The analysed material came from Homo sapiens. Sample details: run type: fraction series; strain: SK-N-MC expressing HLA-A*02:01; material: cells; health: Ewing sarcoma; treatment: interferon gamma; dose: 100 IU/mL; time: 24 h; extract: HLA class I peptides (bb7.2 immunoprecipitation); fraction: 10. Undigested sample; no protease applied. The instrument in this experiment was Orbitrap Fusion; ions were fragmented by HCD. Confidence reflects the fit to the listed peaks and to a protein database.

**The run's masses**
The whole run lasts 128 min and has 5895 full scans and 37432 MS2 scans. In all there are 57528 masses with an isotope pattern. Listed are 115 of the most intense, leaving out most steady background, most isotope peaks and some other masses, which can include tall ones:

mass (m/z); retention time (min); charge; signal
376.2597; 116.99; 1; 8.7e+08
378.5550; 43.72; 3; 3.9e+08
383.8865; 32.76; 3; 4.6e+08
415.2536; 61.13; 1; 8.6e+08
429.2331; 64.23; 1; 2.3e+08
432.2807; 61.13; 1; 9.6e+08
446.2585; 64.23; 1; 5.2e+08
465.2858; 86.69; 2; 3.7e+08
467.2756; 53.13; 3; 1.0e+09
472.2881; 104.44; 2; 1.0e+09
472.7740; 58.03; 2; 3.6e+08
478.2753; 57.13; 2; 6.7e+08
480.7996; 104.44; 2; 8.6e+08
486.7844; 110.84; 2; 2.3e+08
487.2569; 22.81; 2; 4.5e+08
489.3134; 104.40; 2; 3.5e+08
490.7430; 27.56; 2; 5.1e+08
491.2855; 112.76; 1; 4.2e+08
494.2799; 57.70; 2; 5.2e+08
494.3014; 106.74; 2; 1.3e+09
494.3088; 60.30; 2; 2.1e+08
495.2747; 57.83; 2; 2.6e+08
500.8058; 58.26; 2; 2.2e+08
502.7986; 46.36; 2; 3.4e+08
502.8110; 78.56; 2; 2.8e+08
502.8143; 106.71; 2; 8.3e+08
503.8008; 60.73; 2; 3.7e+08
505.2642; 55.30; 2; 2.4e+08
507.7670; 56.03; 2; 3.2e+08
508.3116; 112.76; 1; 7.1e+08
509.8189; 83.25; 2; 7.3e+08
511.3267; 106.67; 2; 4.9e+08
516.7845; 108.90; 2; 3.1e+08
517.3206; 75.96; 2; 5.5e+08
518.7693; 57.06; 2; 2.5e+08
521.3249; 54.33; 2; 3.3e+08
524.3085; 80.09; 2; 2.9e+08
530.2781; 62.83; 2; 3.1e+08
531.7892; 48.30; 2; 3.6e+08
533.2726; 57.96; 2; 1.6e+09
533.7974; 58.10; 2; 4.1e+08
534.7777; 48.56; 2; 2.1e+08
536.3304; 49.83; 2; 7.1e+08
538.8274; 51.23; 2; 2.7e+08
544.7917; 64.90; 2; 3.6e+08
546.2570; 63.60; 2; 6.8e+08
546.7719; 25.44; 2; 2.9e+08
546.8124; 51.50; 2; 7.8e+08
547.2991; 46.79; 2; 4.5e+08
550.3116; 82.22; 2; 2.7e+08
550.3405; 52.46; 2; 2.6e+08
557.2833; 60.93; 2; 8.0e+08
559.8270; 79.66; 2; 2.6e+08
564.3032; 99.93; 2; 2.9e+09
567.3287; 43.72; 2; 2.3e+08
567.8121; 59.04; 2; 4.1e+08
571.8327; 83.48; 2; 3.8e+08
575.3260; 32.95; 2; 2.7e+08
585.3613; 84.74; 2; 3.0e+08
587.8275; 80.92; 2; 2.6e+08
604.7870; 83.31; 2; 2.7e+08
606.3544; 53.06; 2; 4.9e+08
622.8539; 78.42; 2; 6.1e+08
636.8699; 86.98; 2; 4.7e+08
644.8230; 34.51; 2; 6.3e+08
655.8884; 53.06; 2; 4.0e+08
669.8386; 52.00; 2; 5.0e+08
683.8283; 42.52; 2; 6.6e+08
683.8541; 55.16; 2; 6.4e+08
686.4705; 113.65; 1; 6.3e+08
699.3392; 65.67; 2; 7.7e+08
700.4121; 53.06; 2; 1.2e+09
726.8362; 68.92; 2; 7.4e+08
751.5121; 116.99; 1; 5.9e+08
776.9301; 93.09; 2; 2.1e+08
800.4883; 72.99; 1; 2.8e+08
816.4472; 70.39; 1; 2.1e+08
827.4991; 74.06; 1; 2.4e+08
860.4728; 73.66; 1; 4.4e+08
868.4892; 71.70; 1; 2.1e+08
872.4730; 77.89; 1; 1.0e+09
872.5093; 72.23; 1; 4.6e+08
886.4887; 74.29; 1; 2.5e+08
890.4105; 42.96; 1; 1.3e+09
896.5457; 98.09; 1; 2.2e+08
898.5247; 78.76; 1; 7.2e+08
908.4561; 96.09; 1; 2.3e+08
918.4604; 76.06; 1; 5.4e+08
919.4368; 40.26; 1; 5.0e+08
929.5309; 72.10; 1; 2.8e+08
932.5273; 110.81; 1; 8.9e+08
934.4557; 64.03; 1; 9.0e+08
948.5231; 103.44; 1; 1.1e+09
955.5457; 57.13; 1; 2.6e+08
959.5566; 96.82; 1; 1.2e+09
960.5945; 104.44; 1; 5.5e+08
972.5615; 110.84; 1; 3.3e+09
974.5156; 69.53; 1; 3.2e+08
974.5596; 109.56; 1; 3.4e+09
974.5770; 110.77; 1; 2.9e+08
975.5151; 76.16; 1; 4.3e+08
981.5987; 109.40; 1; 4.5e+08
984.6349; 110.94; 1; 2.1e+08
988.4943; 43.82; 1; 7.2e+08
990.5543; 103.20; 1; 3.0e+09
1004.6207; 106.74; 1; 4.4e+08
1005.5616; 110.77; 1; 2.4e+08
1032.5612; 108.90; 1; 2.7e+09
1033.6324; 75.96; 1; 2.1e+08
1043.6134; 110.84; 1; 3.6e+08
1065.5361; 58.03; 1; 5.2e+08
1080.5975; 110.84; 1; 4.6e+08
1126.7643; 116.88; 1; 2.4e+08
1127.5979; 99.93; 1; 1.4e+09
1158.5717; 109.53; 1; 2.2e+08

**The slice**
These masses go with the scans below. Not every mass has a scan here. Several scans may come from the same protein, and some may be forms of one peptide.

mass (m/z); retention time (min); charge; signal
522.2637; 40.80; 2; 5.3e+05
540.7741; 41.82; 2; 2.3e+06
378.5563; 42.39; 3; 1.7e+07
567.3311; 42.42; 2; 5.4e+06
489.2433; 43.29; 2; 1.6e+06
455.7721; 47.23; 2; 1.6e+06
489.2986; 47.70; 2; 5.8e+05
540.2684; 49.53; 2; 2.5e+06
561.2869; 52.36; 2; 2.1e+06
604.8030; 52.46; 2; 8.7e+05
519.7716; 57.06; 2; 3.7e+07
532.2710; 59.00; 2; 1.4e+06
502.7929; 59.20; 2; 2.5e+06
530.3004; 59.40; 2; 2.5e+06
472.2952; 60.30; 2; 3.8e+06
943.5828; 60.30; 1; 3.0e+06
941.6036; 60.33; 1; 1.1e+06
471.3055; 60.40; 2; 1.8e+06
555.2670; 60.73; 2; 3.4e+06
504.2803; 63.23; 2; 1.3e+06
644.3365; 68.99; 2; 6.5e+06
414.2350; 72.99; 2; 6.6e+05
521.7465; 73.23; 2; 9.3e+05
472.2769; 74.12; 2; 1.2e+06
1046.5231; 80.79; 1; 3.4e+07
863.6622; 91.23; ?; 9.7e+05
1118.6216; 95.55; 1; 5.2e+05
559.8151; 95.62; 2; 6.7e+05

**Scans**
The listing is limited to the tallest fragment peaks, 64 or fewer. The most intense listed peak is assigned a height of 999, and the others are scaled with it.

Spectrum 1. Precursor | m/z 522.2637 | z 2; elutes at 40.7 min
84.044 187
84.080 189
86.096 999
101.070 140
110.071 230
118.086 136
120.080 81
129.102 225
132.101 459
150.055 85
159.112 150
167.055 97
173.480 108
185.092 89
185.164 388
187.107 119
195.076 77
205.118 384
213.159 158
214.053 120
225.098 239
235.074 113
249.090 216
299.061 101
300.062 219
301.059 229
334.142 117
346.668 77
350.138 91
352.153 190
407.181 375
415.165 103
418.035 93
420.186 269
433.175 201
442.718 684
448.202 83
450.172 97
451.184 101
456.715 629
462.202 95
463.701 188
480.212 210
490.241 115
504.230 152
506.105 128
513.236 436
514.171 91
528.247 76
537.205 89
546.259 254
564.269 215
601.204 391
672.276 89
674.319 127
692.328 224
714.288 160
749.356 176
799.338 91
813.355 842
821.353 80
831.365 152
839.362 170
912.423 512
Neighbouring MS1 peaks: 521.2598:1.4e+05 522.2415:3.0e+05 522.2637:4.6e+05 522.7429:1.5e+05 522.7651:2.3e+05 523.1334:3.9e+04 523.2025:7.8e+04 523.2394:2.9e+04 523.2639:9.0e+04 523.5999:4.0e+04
Sequence: VLSHM[Oxidation]NDVL
Certainty: 0.90
Protein: E3 ubiquitin-protein ligase RNF8 (RNF8, O76064)
Fragment matches: 86.10 = L/I immonium | 813.36 = b7 | 456.72 = b8^2 | 912.42 = b8 | 132.10 = y1 | 185.16 = a2 | 407.18 = b7^2 | 110.07 = H immonium | 749.36 = b7-CH4SO | 213.16 = b2 | 831.37 = y7 | 514.17 = int HM[Oxidation]ND | 448.20 = b8-NH3^2

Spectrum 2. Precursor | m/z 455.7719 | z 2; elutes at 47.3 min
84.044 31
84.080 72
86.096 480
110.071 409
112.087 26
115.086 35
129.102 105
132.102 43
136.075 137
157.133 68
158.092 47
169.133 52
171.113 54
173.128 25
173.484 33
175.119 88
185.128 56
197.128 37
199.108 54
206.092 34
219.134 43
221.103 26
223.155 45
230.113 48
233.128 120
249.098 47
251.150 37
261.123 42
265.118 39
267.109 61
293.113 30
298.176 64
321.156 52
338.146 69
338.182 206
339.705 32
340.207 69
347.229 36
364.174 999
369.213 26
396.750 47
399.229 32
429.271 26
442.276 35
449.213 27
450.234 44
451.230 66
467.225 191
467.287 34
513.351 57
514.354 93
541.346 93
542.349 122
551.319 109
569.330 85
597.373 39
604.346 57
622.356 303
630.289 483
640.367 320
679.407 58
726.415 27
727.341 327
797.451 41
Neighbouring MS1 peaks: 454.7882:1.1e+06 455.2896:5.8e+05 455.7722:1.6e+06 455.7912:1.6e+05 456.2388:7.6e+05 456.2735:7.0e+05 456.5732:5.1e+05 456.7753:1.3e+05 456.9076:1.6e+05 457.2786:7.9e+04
Sequence: LAEHIKSL
Certainty: 0.99
Protein: Integrator complex subunit 3 (INTS3, Q68E01)
Fragment matches: 86.10 = L/I immonium | 110.07 = H immonium | 84.08 = K-NH3 immonium | 338.15 = int AEH | 157.13 = a2 | 451.23 = b4 | 185.13 = b2 | 132.10 = y1 | 219.13 = y2 | 797.45 = y7 | 597.37 = y5 | 347.23 = y3 | 399.23 = y7^2 | 84.04 = E-H2O immonium | 726.42 = y6

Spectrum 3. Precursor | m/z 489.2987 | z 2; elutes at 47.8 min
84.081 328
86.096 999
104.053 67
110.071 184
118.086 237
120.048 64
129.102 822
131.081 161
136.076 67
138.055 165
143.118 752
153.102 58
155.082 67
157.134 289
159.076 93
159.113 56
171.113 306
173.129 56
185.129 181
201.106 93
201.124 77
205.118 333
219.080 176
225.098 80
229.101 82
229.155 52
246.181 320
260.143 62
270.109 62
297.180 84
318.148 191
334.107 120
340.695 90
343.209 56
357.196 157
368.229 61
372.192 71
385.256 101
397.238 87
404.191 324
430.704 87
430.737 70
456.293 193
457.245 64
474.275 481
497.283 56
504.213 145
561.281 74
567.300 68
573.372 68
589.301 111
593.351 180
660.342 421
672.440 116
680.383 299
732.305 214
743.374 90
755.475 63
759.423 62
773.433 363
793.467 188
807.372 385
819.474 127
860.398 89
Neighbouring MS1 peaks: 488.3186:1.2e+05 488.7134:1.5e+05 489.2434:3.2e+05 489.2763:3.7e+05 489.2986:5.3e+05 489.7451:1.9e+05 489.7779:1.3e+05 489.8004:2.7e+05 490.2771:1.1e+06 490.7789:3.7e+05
Sequence: ALLSHAPRL
Certainty: 0.99
Protein: Cyclin-dependent kinase 16 (CDK16, Q00536)
Fragment matches: 86.10 = L/I immonium | 680.38 = y6 | 157.13 = a2 | 456.29 = y4 | 793.47 = y7 | 110.07 = H immonium | 185.13 = b2 | 385.26 = y3 | 340.70 = y6^2 | 397.24 = y7^2 | 297.18 = y5^2 | 368.23 = y3-NH3
Likely co-fragmented peptide: GLM[Oxidation]ADPMKV/2 at m/z 489.24, with 118.09 = y1 | 171.11 = b2 | 246.18 = y2 | 318.15 = b3 | 474.28 = y4 | 504.21 = b5 | 589.30 = y5 | 660.34 = y6 | 732.31 = b7 | 807.37 = y7 | 860.40 = b8

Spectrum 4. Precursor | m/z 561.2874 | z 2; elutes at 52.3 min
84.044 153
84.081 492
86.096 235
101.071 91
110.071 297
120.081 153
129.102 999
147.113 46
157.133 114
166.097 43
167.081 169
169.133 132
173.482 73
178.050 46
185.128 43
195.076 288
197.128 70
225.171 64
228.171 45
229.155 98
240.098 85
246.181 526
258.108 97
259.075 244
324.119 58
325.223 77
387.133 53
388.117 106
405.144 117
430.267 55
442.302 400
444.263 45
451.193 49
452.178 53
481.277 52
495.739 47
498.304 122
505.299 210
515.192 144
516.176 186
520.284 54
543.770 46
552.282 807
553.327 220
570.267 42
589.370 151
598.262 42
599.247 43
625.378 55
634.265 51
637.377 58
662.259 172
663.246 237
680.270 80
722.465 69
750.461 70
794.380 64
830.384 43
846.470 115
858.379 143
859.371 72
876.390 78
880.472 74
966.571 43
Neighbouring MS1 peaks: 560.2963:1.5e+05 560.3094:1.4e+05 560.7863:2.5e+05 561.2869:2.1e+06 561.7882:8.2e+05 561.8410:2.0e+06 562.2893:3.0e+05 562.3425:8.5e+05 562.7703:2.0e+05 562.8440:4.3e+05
Sequence: QM[Oxidation]EQFPVKV
Certainty: 0.99
Protein: E3 ubiquitin-protein ligase TRIP12 (TRIP12, Q14669)
Fragment matches: 552.28 = p-H2O^2 | 246.18 = y2 | 84.08 = K-NH3 immonium | 442.30 = y4 | 259.08 = b2-NH3 | 663.25 = b5-NH3 | 516.18 = b4-NH3 | 662.26 = b5-H2O | 120.08 = F immonium | 84.04 = E-H2O immonium | 589.37 = y5 | 515.19 = b4-H2O | 858.38 = b7-H2O | 169.13 = int PV-CO | 405.14 = b3 | 846.47 = y7 | 388.12 = b3-NH3 | 229.16 = y2-NH3 | 258.11 = int EQ | 101.07 = a1 | 240.10 = int EQ-H2O | 680.27 = b5 | 876.39 = b7 | 325.22 = int PVK | 859.37 = b7-NH3 | 197.13 = int PV | 387.13 = b3-H2O | 228.17 = y2-H2O

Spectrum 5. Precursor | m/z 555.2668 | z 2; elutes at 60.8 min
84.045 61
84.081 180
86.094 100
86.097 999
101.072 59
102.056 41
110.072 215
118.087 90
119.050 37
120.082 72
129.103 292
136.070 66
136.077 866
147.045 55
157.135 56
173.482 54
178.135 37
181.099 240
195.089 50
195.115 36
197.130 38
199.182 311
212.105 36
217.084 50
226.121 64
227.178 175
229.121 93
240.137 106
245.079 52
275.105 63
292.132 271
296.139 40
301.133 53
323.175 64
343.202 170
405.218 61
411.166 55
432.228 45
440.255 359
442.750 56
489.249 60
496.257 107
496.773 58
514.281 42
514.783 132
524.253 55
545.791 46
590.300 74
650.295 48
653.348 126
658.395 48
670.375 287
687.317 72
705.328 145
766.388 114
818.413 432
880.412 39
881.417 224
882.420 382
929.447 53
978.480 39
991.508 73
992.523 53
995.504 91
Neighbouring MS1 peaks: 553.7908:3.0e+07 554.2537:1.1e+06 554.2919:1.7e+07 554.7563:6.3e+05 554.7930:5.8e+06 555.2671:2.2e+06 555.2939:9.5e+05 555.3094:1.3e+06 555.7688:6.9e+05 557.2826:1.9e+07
Sequence: YQLDTGHYL
Certainty: 0.99
Protein: Inositol hexakisphosphate kinase 1 (IP6K1, Q92551)
Fragment matches: 86.10 = L/I immonium | 136.08 = Y immonium | 818.41 = y7 | 292.13 = b2 | 110.07 = H immonium | 705.33 = y6 | 590.30 = y5 | 687.32 = y6-H2O | 275.11 = b2-NH3 | 84.05 = Q-NH3 immonium | 405.22 = b3 | 489.25 = y4 | 101.07 = Q immonium | 411.17 = int DTGH | 929.45 = y8-NH3 | 432.23 = y3 | 296.14 = int TGH

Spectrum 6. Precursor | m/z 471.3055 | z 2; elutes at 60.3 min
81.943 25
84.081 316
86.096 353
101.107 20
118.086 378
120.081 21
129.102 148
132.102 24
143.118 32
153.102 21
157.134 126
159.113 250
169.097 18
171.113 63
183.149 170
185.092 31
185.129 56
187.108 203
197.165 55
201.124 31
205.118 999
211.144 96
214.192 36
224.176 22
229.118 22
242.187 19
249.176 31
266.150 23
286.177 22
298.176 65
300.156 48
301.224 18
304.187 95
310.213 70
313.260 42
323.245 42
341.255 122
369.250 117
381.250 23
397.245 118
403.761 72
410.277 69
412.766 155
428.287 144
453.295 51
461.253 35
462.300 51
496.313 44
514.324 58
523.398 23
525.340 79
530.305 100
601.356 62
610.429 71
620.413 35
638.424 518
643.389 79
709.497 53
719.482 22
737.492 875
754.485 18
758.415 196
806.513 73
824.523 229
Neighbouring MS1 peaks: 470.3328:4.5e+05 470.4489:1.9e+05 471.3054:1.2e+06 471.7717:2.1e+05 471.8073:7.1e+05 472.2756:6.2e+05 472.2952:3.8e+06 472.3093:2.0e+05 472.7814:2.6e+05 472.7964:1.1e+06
Sequence: KIVSPIVSV
Certainty: 0.99
Protein: Glycoprotein Xg (XG, P55808)
Fragment matches: 205.12 = y2 | 737.49 = b7 | 638.42 = b6 | 118.09 = y1 | 86.10 = L/I immonium | 84.08 = K-NH3 immonium | 824.52 = b8 | 187.11 = y2-H2O | 183.15 = int PI-CO | 412.77 = b8^2 | 428.29 = b4 | 341.26 = b3 | 397.25 = int IVSP | 369.25 = b7^2 | 211.14 = int PI | 304.19 = y3 | 525.34 = b5 | 806.51 = b8-H2O | 403.76 = b8-H2O^2 | 610.43 = a6 | 310.21 = int PIV | 410.28 = b4-H2O | 298.18 = int SPI | 601.36 = y6 | 514.32 = y5 | 709.50 = a7 | 462.30 = p-H2O^2 | 496.31 = y5-H2O | 323.25 = b3-H2O | 313.26 = a3 | 214.19 = a2 | 620.41 = b6-H2O | 185.09 = int SP | 719.48 = b7-H2O | 286.18 = y3-H2O | 224.18 = b2-H2O | 101.11 = a1 | 242.19 = b2

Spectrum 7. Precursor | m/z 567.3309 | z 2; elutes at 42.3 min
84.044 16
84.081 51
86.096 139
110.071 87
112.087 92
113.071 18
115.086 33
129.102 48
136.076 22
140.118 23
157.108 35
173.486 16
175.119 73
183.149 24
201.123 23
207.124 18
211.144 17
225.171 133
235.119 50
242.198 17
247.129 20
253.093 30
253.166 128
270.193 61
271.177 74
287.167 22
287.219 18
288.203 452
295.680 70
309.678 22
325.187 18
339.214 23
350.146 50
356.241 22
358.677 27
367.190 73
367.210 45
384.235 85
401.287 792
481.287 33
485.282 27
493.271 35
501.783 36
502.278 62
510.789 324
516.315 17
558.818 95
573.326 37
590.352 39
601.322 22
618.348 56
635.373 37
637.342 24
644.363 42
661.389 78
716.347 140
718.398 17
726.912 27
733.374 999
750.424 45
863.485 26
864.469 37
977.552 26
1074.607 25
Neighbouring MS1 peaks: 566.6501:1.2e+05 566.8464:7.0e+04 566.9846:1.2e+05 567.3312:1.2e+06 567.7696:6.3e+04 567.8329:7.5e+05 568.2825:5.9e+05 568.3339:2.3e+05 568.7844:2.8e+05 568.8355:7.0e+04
Sequence: RLNPHDIRL
Certainty: 0.99
Protein: E3 ubiquitin-protein ligase RNF19B (RNF19B, Q6ZMZ0)
Fragment matches: 733.37 = b6 | 401.29 = y3 | 288.20 = y2 | 716.35 = b6-NH3 | 86.10 = L/I immonium | 253.17 = b2-NH3 | 558.82 = p-NH3^2 | 112.09 = R-NH3 immonium | 110.07 = H immonium | 384.24 = b3 | 271.18 = y2-NH3 | 367.19 = b6^2 | 270.19 = b2 | 618.35 = b5 | 235.12 = int PH | 350.15 = int PHD | 367.21 = b3-NH3 | 750.42 = y6 | 590.35 = a5 | 864.47 = y7 | 501.78 = b8^2 | 493.27 = b8-NH3^2 | 481.29 = b4 | 253.09 = int HD | 358.68 = b6-NH3^2 | 977.55 = y8 | 309.68 = b5^2 | 356.24 = a3 | 601.32 = b5-NH3 | 207.12 = int PH-CO | 325.19 = int LNP | 516.32 = y4 | 242.20 = a2

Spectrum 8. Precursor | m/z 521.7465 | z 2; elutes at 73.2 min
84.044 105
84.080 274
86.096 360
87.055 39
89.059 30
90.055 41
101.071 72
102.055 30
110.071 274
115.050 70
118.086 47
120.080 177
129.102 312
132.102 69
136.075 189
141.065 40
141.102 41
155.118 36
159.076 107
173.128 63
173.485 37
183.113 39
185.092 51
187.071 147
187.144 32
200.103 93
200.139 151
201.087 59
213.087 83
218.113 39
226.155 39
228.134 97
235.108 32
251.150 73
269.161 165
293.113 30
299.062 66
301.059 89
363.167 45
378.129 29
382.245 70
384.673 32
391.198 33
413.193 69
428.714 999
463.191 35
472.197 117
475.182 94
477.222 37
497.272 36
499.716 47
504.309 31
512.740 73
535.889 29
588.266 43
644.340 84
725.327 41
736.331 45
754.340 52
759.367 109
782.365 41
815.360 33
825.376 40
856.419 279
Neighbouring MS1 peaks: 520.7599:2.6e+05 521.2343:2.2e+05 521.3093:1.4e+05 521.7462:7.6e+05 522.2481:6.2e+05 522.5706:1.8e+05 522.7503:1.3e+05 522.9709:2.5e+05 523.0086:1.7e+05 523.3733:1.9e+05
Sequence: NLYESFAQA
Certainty: 0.99
Protein: Integrator complex subunit 3 (INTS3, Q68E01)
Fragment matches: 86.10 = L/I immonium | 136.08 = Y immonium | 120.08 = F immonium | 200.14 = a2 | 84.04 = E-H2O immonium | 228.13 = b2 | 200.10 = y2-H2O | 512.74 = p-H2O^2 | 101.07 = Q immonium | 201.09 = y2-NH3 | 754.34 = b6 | 736.33 = b6-H2O | 90.06 = y1 | 825.38 = b7 | 218.11 = y2 | 87.06 = a1 | 815.36 = y7 | 391.20 = b3 | 102.06 = E immonium

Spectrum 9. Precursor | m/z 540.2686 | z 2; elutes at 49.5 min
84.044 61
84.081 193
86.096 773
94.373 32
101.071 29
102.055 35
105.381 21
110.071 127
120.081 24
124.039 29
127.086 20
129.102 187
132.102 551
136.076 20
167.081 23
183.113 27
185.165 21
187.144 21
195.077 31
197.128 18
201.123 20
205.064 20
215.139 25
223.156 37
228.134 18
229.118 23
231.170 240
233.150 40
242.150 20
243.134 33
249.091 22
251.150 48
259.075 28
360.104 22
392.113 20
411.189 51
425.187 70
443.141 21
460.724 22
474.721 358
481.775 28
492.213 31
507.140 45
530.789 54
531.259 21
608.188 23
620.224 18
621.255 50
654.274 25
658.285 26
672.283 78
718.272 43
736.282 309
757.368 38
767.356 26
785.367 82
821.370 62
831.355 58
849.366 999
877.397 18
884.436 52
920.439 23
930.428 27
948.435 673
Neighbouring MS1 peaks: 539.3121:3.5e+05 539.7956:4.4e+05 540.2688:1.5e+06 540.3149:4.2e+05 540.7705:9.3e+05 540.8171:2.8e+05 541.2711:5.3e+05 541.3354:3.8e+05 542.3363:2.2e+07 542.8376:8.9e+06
Sequence: KTM[Oxidation]DEDIVI
Certainty: 0.99
Protein: DNA-directed RNA polymerase II subunit RPB7 (POLR2G, P62487)
Fragment matches: 849.37 = b7 | 86.10 = L/I immonium | 948.44 = b8 | 132.10 = y1 | 474.72 = b8^2 | 736.28 = b6 | 231.17 = y2 | 84.08 = K-NH3 immonium | 785.37 = b7-CH4SO | 672.28 = b6-CH4SO | 425.19 = b7^2 | 821.37 = a7 | 84.04 = E-H2O immonium | 831.36 = b7-H2O | 884.44 = b8-CH4SO | 621.26 = b5 | 507.14 = int M[Oxidation]DED | 718.27 = b6-H2O | 102.06 = E immonium | 492.21 = b4 | 930.43 = b8-H2O | 229.12 = int DI | 920.44 = a8 | 360.10 = int DED | 249.09 = int TM[Oxidation] | 531.26 = p-H2O^2 | 201.12 = int DI-CO | 392.11 = int M[Oxidation]DE

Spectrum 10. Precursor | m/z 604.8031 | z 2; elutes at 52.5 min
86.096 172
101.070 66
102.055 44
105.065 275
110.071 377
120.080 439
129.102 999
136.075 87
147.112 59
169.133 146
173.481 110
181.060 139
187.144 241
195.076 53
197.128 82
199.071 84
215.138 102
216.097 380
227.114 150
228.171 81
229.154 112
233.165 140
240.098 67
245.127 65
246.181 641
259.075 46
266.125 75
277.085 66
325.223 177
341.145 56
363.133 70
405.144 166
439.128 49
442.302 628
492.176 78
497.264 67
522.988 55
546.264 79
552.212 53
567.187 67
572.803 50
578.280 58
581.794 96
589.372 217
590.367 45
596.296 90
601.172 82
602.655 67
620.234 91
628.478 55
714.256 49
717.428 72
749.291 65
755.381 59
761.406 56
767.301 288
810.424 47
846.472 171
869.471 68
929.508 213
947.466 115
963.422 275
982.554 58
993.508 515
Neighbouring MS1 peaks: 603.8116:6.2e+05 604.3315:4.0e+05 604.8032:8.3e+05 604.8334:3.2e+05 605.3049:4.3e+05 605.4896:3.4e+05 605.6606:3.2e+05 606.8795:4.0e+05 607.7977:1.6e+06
Compared with scan 4, the neutral mass is about 87.03 Da heavier. Recurring here: scan 4's y2, y4, y5 and y7. Shifted by that mass: that scan's b3 to 492.18 (b4 here), b5 to 767.30 (b6 here), b7 to 963.42 (b8 here).
Sequence: SQM[Oxidation]EQFPVKV
Certainty: 0.99
Protein: E3 ubiquitin-protein ligase TRIP12 (TRIP12, Q14669)
Fragment matches: 246.18 = y2 | 442.30 = y4 | 993.51 = y8 | 120.08 = F immonium | 216.10 = b2 | 767.30 = b6 | 963.42 = b8 | 589.37 = y5 | 929.51 = y8-CH4SO | 325.22 = int PVK | 846.47 = y7 | 405.14 = int QM[Oxidation]E | 169.13 = int PV-CO | 229.15 = y2-NH3 | 620.23 = b5 | 199.07 = b2-NH3 | 197.13 = int PV | 228.17 = y2-H2O | 546.26 = b9^2 | 492.18 = b4 | 717.43 = y6 | 363.13 = b3 | 101.07 = Q immonium | 277.09 = int M[Oxidation]E | 245.13 = int FP | 749.29 = b6-H2O | 552.21 = int M[Oxidation]EQF | 572.80 = p-CH4SO^2 | 259.08 = int M[Oxidation]E-H2O | 102.06 = E immonium

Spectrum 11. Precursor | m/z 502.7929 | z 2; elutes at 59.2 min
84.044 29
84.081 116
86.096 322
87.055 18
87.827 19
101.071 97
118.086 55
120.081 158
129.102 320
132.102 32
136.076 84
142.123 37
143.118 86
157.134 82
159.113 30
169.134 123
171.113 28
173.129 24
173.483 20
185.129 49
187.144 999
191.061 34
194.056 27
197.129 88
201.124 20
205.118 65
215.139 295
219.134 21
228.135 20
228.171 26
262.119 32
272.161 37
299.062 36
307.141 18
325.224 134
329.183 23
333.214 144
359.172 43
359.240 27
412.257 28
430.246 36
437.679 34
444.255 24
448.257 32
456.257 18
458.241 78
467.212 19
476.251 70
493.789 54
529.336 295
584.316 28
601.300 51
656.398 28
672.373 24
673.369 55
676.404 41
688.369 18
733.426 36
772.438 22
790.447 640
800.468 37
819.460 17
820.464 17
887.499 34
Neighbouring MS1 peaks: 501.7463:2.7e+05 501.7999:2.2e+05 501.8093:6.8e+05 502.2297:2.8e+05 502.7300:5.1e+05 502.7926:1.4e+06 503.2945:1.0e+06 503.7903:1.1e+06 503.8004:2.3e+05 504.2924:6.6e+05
Sequence: TLGGFPVKSV
Certainty: 0.99
Protein: E3 ubiquitin-protein ligase TRIP12 (TRIP12, Q14669)
Fragment matches: 187.14 = a2 | 790.45 = y8 | 86.10 = L/I immonium | 215.14 = b2 | 529.34 = y5 | 120.08 = F immonium | 333.21 = y3 | 325.22 = int PVK | 84.08 = K-NH3 immonium | 197.13 = b2-H2O | 143.12 = int LG-CO | 458.24 = b5-H2O | 476.25 = b5 | 205.12 = y2 | 118.09 = y1 | 493.79 = p-H2O^2 | 359.17 = int GGFP | 676.40 = y6 | 272.16 = b3 | 800.47 = b8 | 733.43 = y7 | 887.50 = b9 | 262.12 = int GGF | 448.26 = a5 | 412.26 = int PVKS | 171.11 = int LG | 228.17 = int VK | 444.26 = b9^2 | 672.37 = b7 | 329.18 = b4 | 772.44 = y8-H2O | 228.14 = int LGG

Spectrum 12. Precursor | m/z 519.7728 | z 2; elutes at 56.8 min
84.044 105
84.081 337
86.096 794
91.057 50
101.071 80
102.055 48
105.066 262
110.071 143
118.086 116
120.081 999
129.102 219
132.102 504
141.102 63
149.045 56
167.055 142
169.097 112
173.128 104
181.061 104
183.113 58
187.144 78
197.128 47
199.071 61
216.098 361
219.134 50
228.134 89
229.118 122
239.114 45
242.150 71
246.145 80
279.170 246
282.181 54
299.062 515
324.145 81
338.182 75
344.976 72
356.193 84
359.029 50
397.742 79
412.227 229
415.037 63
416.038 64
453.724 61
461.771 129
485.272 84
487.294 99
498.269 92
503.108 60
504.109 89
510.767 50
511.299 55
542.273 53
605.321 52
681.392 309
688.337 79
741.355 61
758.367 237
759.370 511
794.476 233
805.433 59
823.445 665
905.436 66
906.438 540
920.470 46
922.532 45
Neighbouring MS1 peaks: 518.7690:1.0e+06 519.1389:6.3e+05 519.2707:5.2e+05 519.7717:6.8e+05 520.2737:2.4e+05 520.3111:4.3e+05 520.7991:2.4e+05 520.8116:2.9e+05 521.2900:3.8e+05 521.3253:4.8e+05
Sequence: SQPALWHTV
Certainty: 0.99
Protein: F-box/LRR-repeat protein 6 (FBXL6, Q8N531)
Fragment matches: 86.10 = L/I immonium | 823.45 = y7 | 216.10 = b2 | 412.23 = y7^2 | 110.07 = H immonium | 118.09 = y1 | 84.04 = Q-NH3 immonium | 356.19 = y3 | 101.07 = Q immonium | 338.18 = y3-H2O | 199.07 = b2-NH3 | 805.43 = y7-H2O | 282.18 = int PAL | 542.27 = y4 | 605.32 = int PALWH | 510.77 = p-H2O^2 | 219.13 = y2

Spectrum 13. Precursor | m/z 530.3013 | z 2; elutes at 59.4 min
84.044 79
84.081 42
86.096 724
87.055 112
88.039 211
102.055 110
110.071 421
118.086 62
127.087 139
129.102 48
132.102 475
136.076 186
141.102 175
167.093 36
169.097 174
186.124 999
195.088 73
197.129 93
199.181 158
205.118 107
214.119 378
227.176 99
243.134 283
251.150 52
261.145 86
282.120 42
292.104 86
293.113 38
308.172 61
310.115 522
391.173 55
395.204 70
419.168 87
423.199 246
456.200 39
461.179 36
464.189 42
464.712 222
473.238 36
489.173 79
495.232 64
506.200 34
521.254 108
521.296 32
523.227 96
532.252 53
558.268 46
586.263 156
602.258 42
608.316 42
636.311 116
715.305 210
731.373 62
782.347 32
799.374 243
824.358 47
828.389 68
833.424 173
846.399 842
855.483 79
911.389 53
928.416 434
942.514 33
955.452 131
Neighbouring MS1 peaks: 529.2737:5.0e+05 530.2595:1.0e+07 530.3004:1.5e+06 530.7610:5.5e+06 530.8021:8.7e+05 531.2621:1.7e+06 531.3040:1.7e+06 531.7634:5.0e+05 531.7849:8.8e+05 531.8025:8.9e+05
Sequence: LLEKELESV
Certainty: 0.80
Protein: Developmentally-regulated GTP-binding protein 2 (DRG2, P55039), if the peptide is right
Fragment matches: 86.10 = L/I immonium | 833.42 = y7 | 199.18 = a2 | 102.06 = E immonium | 205.12 = y2 | 227.18 = b2 | 855.48 = b7 | 84.04 = E-H2O immonium | 118.09 = y1 | 84.08 = K-NH3 immonium | 942.51 = b8 | 521.30 = p-H2O^2
Likely co-fragmented peptide: NVDGHLYEL/2 at m/z 530.26, with 132.10 = y1 | 214.12 = b2 | 261.15 = y2 | 523.23 = b5 | 636.31 = b6 | 731.37 = y6 | 799.37 = b7 | 846.40 = y7 | 928.42 = b8

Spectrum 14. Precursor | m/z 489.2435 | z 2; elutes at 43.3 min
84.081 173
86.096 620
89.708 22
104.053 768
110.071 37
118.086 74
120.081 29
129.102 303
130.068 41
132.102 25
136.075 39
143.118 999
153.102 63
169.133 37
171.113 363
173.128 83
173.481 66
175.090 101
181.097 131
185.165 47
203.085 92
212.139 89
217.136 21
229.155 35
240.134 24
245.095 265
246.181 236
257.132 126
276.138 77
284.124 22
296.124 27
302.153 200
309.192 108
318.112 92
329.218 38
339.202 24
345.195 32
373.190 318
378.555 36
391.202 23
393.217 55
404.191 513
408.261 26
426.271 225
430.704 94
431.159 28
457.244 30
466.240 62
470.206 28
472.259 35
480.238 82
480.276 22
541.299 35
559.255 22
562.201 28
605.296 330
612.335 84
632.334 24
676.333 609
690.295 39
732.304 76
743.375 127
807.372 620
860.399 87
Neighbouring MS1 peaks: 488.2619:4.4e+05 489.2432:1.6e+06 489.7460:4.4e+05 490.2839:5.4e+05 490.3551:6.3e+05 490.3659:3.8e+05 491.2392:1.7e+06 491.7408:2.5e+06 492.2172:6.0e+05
Sequence: GLMADPM[Oxidation]KV
Certainty: 0.99
Protein: Nuclear receptor corepressor 2 (NCOR2, Q9Y618)
Fragment matches: 143.12 = a2 | 104.05 = M immonium | 86.10 = L/I immonium | 807.37 = y7 | 676.33 = y6 | 404.19 = y7^2 | 171.11 = b2 | 605.30 = y5 | 373.19 = b4 | 245.10 = int PM[Oxidation] | 246.18 = y2 | 426.27 = y4-CH4SO | 302.15 = b3 | 84.08 = K-NH3 immonium | 743.38 = y7-CH4SO | 175.09 = int MA-CO | 430.70 = b8^2 | 203.09 = int MA | 318.11 = int MAD | 860.40 = b8 | 612.34 = y6-CH4SO | 480.24 = p-H2O^2 | 276.14 = int M[Oxidation]K | 732.30 = b7 | 118.09 = y1 | 153.10 = b2-H2O | 393.22 = y3 | 329.22 = y3-CH4SO | 541.30 = y5-CH4SO | 229.16 = y2-NH3 | 472.26 = y4-H2O | 345.20 = a4 | 457.24 = p-CH4SO^2 | 431.16 = int ADPM[Oxidation] | 470.21 = b5-H2O | 284.12 = int ADP

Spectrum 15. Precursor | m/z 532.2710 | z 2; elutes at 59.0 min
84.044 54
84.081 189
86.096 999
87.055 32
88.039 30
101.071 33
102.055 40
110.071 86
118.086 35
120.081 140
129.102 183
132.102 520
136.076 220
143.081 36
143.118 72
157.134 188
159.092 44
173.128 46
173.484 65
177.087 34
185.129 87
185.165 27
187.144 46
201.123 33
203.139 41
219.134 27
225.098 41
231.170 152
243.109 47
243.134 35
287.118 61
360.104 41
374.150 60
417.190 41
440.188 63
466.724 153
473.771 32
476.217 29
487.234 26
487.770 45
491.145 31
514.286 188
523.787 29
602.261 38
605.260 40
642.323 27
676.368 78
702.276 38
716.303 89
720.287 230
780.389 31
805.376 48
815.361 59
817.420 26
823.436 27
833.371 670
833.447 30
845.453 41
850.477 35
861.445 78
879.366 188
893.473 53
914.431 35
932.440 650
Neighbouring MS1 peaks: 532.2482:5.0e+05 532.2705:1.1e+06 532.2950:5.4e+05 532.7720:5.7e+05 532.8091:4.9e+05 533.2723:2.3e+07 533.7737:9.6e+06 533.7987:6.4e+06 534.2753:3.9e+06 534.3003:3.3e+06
Relative to scan 9, the neutral mass is about 16.00 Da lighter. The peaks in common include that scan's y1 and y2. Moved by the same mass, divided by the ion's charge: that scan's b4 to 476.22, b5 to 605.26, b6 to 720.29, b7 to 833.37, b7^2 to 417.19.
Sequence: KTMDEDIVI
Certainty: 0.98
Protein: DNA-directed RNA polymerase II subunit RPB7 (POLR2G, P62487)
Fragment matches: 86.10 = L/I immonium | 833.37 = b7 | 932.44 = b8 | 132.10 = y1 | 720.29 = b6 | 84.08 = K-NH3 immonium | 466.72 = b8^2 | 231.17 = y2 | 815.36 = b7-H2O | 84.04 = E-H2O immonium | 805.38 = a7 | 360.10 = int DED | 417.19 = b7^2 | 605.26 = b5 | 102.06 = E immonium | 702.28 = b6-H2O | 914.43 = b8-H2O | 491.15 = int MDED | 88.04 = D immonium | 476.22 = b4
Likely co-fragmented peptide: ALYNDISHM/2 at m/z 532.25, with 185.13 = b2 | 287.12 = y2 | 374.15 = y3 | 487.23 = y4 | 602.26 = y5 | 716.30 = y6 | 879.37 = y7

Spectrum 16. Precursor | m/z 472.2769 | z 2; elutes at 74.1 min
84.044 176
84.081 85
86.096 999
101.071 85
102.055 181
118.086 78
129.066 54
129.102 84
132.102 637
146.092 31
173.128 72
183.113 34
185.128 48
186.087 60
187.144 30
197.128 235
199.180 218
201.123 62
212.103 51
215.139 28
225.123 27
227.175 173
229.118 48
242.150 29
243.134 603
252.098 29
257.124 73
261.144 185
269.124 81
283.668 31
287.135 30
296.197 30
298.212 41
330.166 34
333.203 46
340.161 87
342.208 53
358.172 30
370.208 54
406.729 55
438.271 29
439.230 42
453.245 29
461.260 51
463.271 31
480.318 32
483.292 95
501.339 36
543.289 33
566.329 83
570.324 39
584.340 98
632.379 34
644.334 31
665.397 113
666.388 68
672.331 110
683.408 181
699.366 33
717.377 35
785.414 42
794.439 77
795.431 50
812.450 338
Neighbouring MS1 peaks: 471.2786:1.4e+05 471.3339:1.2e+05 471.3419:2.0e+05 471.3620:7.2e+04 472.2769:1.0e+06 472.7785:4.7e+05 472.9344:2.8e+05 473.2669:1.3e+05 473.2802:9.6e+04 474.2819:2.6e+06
Sequence: LLAGQTVEL
Certainty: 0.99
Protein: Platelet-derived growth factor receptor-like protein (PDGFRL, Q15198)
Fragment matches: 86.10 = L/I immonium | 132.10 = y1 | 243.13 = y2-H2O | 812.45 = b8 | 199.18 = a2 | 261.14 = y2 | 683.41 = b7 | 102.06 = E immonium | 84.04 = E-H2O immonium | 227.18 = b2 | 665.40 = b7-H2O | 584.34 = b6 | 483.29 = b5 | 101.07 = Q immonium | 566.33 = b6-H2O | 269.12 = int GQT-H2O | 794.44 = b8-H2O | 257.12 = int AGQ | 173.13 = int TV-CO | 666.39 = b7-NH3 | 201.12 = int TV | 186.09 = int GQ | 370.21 = int LAGQ | 129.07 = int AG | 461.26 = y4 | 795.43 = b8-NH3 | 229.12 = int VE | 185.13 = int LA | 298.21 = b3 | 717.38 = y7 | 330.17 = int TVE | 183.11 = int TV-H2O | 699.37 = y7-H2O | 463.27 = p-H2O^2 | 287.14 = int GQT | 358.17 = int AGQT | 242.15 = int LAG

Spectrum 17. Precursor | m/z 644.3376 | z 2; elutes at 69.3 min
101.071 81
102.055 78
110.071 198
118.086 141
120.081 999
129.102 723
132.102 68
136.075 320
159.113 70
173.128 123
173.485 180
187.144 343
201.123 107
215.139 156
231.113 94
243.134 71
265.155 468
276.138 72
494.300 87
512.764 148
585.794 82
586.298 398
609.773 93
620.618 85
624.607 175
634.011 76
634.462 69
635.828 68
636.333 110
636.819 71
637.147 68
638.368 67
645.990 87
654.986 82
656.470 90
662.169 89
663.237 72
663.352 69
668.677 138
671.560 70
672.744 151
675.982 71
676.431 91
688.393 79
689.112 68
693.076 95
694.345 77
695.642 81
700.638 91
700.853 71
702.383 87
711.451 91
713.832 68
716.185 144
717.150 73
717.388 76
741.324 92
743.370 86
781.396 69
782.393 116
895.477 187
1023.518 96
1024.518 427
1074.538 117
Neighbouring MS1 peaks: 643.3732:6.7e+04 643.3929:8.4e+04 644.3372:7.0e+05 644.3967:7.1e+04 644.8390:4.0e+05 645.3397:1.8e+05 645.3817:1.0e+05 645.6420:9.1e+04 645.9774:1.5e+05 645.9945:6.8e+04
Sequence: unidentified

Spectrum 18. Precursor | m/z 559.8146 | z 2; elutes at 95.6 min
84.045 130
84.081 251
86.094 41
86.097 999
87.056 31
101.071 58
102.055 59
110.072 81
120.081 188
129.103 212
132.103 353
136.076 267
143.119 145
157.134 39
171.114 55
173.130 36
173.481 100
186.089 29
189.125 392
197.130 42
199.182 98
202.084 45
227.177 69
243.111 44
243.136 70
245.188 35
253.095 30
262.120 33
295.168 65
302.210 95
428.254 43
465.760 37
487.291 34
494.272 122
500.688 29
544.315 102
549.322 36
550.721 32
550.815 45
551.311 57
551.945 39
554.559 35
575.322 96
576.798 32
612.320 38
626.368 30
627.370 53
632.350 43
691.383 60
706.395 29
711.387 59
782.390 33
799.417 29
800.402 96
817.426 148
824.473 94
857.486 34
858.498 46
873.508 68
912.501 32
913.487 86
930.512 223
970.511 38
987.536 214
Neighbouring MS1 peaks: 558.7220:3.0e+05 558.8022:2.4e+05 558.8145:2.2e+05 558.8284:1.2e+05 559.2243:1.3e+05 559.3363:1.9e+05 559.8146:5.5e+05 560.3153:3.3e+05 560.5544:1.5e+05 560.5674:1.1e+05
Sequence: LLSNFGGQLGL
Certainty: 0.99
Protein: Epithelial sodium channel subunit gamma (SCNN1G, P51170)
Fragment matches: 86.10 = L/I immonium | 189.13 = y2 | 132.10 = y1 | 930.51 = b9 | 987.54 = b10 | 120.08 = F immonium | 817.43 = b8 | 84.05 = Q-NH3 immonium | 544.32 = y6 | 199.18 = a2 | 800.40 = b8-NH3 | 575.32 = b5 | 302.21 = y3 | 913.49 = b9-NH3 | 227.18 = b2 | 691.38 = y7 | 101.07 = Q immonium | 551.31 = p-H2O^2 M+1 | 171.11 = y2-H2O | 550.82 = p-H2O^2 | 202.08 = int SN | 243.11 = int GGQ | 632.35 = b6 | 428.25 = b4 | 970.51 = b10-NH3 | 487.29 = y5 | 262.12 = int NF | 912.50 = b9-H2O | 87.06 = N immonium | 186.09 = int GQ | 799.42 = b8-H2O

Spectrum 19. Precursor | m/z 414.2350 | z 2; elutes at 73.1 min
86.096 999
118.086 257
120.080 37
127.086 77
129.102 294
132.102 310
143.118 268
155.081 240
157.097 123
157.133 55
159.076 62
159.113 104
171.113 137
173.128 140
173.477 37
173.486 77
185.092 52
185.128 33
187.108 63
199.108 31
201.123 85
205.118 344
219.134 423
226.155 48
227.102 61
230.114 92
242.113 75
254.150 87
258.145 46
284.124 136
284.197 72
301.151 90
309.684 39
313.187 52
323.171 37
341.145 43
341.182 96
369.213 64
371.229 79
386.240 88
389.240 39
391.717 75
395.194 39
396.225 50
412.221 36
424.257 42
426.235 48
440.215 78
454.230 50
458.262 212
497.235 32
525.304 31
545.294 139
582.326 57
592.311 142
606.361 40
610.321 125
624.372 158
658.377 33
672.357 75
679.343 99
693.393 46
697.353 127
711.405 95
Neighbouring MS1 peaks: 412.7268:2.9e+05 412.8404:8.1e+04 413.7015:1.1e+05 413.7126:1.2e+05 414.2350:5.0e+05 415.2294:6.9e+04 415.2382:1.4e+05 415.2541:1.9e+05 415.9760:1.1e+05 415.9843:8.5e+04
Sequence: no peptide assigned
Part of the spectrum fits: GLISPGVSV/2 at m/z 414.75, with 118.09 = y1 | 171.11 = b2 | 205.12 = y2 | 284.20 = b3 | 371.23 = b4 | 458.26 = y5 | 525.30 = b6 | 545.29 = y6 | 624.37 = b7 | 658.38 = y7 | 711.41 = b8

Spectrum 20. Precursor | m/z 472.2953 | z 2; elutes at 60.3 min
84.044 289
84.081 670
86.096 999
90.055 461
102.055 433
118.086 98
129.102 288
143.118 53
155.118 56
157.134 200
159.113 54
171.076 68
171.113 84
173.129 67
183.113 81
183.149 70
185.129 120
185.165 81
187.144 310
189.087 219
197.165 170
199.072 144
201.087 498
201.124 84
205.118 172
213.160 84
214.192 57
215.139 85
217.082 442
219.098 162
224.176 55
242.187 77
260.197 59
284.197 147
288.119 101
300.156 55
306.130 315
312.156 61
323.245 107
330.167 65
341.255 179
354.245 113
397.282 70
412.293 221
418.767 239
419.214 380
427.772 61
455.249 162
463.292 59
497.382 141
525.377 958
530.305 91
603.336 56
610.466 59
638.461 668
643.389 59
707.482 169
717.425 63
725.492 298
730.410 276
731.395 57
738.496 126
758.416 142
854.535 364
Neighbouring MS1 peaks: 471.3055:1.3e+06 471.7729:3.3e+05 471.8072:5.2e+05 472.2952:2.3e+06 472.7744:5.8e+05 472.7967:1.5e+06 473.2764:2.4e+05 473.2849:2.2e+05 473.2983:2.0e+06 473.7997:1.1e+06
Sequence: KLVAIISEA
Certainty: 0.99
Protein: Protein strawberry notch homolog 2 (SBNO2, Q9Y2G9)
Fragment matches: 86.10 = L/I immonium | 525.38 = b5 | 84.08 = K-NH3 immonium | 638.46 = b6 | 201.09 = y2-H2O | 90.06 = y1 | 217.08 = int SE | 102.06 = E immonium | 419.21 = y4 | 854.54 = b8 | 306.13 = y3 | 725.49 = b7 | 84.04 = E-H2O immonium | 418.77 = b8-H2O^2 | 412.29 = b4 | 189.09 = int SE-CO | 157.13 = int AI-CO | 341.26 = b3 | 707.48 = b7-H2O | 219.10 = y2 | 284.20 = int LVA | 199.07 = int SE-H2O | 497.38 = a5 | 185.13 = int AI | 354.25 = b7-H2O^2 | 323.25 = b3-H2O | 288.12 = y3-H2O | 213.16 = int LV | 171.11 = int VA | 201.12 = int IS | 185.17 = int LV-CO | 183.11 = int IS-H2O | 242.19 = b2 | 397.28 = int LVAI | 173.13 = int IS-CO | 330.17 = int ISE | 427.77 = b8^2 | 312.16 = int ISE-H2O | 610.47 = a6 | 463.29 = p-H2O^2 | 214.19 = a2 | 603.34 = y6 | 224.18 = b2-H2O | 143.12 = int VA-CO

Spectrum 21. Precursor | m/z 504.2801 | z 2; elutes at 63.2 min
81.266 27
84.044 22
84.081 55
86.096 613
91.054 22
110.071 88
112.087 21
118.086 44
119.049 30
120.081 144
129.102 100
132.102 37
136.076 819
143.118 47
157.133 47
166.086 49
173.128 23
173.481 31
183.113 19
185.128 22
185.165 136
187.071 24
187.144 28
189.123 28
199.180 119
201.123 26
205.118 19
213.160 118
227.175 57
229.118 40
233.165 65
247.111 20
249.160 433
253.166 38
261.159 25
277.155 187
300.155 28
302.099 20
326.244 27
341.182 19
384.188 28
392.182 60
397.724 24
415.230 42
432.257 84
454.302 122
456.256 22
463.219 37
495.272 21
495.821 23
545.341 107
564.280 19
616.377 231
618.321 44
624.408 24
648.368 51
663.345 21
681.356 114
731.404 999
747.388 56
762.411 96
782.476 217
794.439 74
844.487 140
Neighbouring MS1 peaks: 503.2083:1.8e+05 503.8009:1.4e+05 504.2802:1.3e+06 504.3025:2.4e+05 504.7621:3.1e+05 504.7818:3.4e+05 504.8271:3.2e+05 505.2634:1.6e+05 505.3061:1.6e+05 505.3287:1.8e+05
Sequence: YLDAIRSGL
Certainty: 0.99
Protein: E3 ubiquitin-protein ligase makorin-2 (MKRN2, Q9H000)
Fragment matches: 731.40 = y7 | 136.08 = Y immonium | 86.10 = L/I immonium | 249.16 = a2 | 616.38 = y6 | 277.16 = b2 | 844.49 = y8 | 545.34 = y5 | 432.26 = y4 | 392.18 = b3 | 157.13 = int AI-CO | 415.23 = y4-NH3 | 229.12 = int LD | 132.10 = y1 | 463.22 = b4 | 300.16 = int LDA | 189.12 = y2 | 201.12 = int LD-CO | 187.07 = int DA | 185.13 = int AI | 456.26 = int DAIR | 495.27 = p-H2O^2 | 112.09 = R-NH3 immonium

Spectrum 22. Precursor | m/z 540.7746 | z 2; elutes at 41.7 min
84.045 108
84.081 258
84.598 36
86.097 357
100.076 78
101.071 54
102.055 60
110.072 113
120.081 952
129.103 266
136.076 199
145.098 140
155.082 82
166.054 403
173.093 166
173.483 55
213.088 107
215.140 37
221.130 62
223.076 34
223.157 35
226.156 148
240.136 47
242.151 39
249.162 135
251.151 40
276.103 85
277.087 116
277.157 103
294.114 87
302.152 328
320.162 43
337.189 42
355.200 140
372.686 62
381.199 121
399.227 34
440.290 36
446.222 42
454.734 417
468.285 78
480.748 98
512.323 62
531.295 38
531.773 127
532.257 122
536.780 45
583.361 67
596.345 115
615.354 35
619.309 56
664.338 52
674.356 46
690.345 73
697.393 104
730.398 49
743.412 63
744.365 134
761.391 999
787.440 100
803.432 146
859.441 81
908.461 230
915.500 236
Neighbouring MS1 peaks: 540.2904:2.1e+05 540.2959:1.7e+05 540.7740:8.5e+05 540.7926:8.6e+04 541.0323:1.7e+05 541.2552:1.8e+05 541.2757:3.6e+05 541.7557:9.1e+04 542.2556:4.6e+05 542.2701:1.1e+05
Sequence: ATFPKEIQM[Oxidation]
Certainty: 0.99
Protein: ATP-dependent RNA helicase DDX3X (DDX3X, O00571) (or a close relative)
Fragment matches: 761.39 = y6 | 120.08 = F immonium | 454.73 = y7^2 | 166.05 = y1 | 86.10 = L/I immonium | 302.15 = b3-H2O | 84.08 = K-NH3 immonium | 915.50 = b8 | 908.46 = y7 | 173.09 = b2 | 226.16 = int PK | 145.10 = a2 | 355.20 = int PKE | 744.37 = y6-NH3 | 531.77 = p-H2O^2 | 381.20 = y6^2 | 277.09 = y2-NH3 | 596.35 = int PKEIQ | 84.05 = E-H2O immonium | 697.39 = y6-CH4SO | 787.44 = b7 | 294.11 = y2 | 276.10 = y2-H2O | 155.08 = b2-H2O | 468.29 = int PKEI | 372.69 = y6-NH3^2 | 102.06 = E immonium | 101.07 = Q immonium | 664.34 = y5 | 674.36 = b6 | 320.16 = b3 | 446.22 = y7-NH3^2 | 337.19 = int PKE-H2O | 242.15 = int IQ

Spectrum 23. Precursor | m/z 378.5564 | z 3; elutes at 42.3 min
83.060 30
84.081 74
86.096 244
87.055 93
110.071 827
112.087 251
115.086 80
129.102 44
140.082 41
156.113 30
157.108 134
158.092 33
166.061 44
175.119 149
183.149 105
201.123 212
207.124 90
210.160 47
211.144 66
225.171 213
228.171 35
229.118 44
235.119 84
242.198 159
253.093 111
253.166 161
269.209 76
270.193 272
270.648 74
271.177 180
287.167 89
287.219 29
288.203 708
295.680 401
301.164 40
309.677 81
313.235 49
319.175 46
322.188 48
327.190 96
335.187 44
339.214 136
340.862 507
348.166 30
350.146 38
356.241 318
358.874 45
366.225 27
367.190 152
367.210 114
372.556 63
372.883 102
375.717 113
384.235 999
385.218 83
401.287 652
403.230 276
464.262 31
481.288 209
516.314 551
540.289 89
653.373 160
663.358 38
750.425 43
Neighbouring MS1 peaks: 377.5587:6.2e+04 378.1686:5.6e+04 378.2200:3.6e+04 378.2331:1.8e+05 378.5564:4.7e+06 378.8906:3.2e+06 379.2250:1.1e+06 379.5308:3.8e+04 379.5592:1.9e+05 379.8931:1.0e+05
Same neutral mass as scan 7, in a different charge state and at about the same time. Shared peaks include scan 7's b3, b4, b5^2, b6^2, y2, y3, y4 and y6.
Sequence: RLNPHDIRL
Certainty: 0.99
Protein: E3 ubiquitin-protein ligase RNF19B (RNF19B, Q6ZMZ0)
Fragment matches: 384.24 = b3 | 110.07 = H immonium | 288.20 = y2 | 401.29 = y3 | 516.31 = y4 | 356.24 = a3 | 270.19 = b2 | 112.09 = R-NH3 immonium | 86.10 = L/I immonium | 201.12 = int DI-CO | 481.29 = b4 | 271.18 = y2-NH3 | 253.17 = b2-NH3 | 653.37 = y5 | 242.20 = a2 | 367.19 = b6^2 | 367.21 = b3-NH3 | 375.72 = y6^2 | 253.09 = int HD | 372.88 = p-NH3^3 | 327.19 = y5^2 | 87.06 = N immonium | 207.12 = int PH-CO | 235.12 = int PH | 385.22 = int DIR | 309.68 = b5^2 | 372.56 = p-H2O^3 | 229.12 = int DI | 750.43 = y6 | 301.16 = b5-NH3^2 | 350.15 = int PHD | 464.26 = b4-NH3 | 366.23 = b3-H2O

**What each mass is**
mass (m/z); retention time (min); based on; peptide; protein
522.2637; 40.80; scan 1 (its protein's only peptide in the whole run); VLSHM[Oxidation]NDVL; RNF8 (rests on one peptide)
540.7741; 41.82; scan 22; ATFPKEIQM[Oxidation]; DDX3X (or a close relative)
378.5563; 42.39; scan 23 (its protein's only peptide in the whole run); RLNPHDIRL; RNF19B (rests on one peptide)
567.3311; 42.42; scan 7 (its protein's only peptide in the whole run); RLNPHDIRL; RNF19B (rests on one peptide)
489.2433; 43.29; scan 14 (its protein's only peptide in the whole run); GLMADPM[Oxidation]KV; NCOR2 (rests on one peptide)
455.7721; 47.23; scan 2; LAEHIKSL; INTS3
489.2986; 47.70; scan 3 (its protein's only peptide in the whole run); ALLSHAPRL; CDK16 (rests on one peptide)
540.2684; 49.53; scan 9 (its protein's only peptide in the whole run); KTM[Oxidation]DEDIVI; POLR2G (rests on one peptide)
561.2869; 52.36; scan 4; QM[Oxidation]EQFPVKV; TRIP12
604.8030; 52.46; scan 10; SQM[Oxidation]EQFPVKV; TRIP12
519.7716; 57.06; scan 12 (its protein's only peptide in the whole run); SQPALWHTV; FBXL6 (rests on one peptide)
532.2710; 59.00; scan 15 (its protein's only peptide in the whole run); KTMDEDIVI; POLR2G (rests on one peptide)
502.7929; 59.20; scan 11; TLGGFPVKSV; TRIP12
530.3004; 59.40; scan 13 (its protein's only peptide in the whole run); LLEKELESV (uncertain); DRG2, if the peptide is right (rests on one peptide)
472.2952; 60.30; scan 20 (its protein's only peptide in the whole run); KLVAIISEA; SBNO2 (rests on one peptide)
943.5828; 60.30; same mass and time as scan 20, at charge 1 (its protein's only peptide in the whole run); KLVAIISEA; SBNO2 (rests on one peptide)
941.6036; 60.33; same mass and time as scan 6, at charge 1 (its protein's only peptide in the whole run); KIVSPIVSV; XG (rests on one peptide)
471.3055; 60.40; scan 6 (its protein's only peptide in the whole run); KIVSPIVSV; XG (rests on one peptide)
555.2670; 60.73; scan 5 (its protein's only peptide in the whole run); YQLDTGHYL; IP6K1 (rests on one peptide)
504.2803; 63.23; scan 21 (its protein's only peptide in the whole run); YLDAIRSGL; MKRN2 (rests on one peptide)
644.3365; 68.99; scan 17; unassigned; -
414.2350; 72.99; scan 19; unassigned; -
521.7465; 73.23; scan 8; NLYESFAQA; INTS3
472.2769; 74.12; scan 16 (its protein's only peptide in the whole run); LLAGQTVEL; PDGFRL (rests on one peptide)
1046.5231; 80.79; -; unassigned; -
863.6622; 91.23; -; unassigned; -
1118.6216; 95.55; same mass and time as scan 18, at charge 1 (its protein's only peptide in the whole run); LLSNFGGQLGL; SCNN1G (rests on one peptide)
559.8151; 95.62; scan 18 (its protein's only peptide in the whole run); LLSNFGGQLGL; SCNN1G (rests on one peptide)

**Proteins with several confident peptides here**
- Scans 2 and 8: 2 peptides of Integrator complex subunit 3 (INTS3, Q68E01). These scans cover residues 706-714 and 888-895 of its 1043 residues.
- Scans 4, 10 and 11: 3 peptides of E3 ubiquitin-protein ligase TRIP12 (TRIP12, Q14669). These scans cover residues 472-481 and 1227-1236 of its 1992 residues.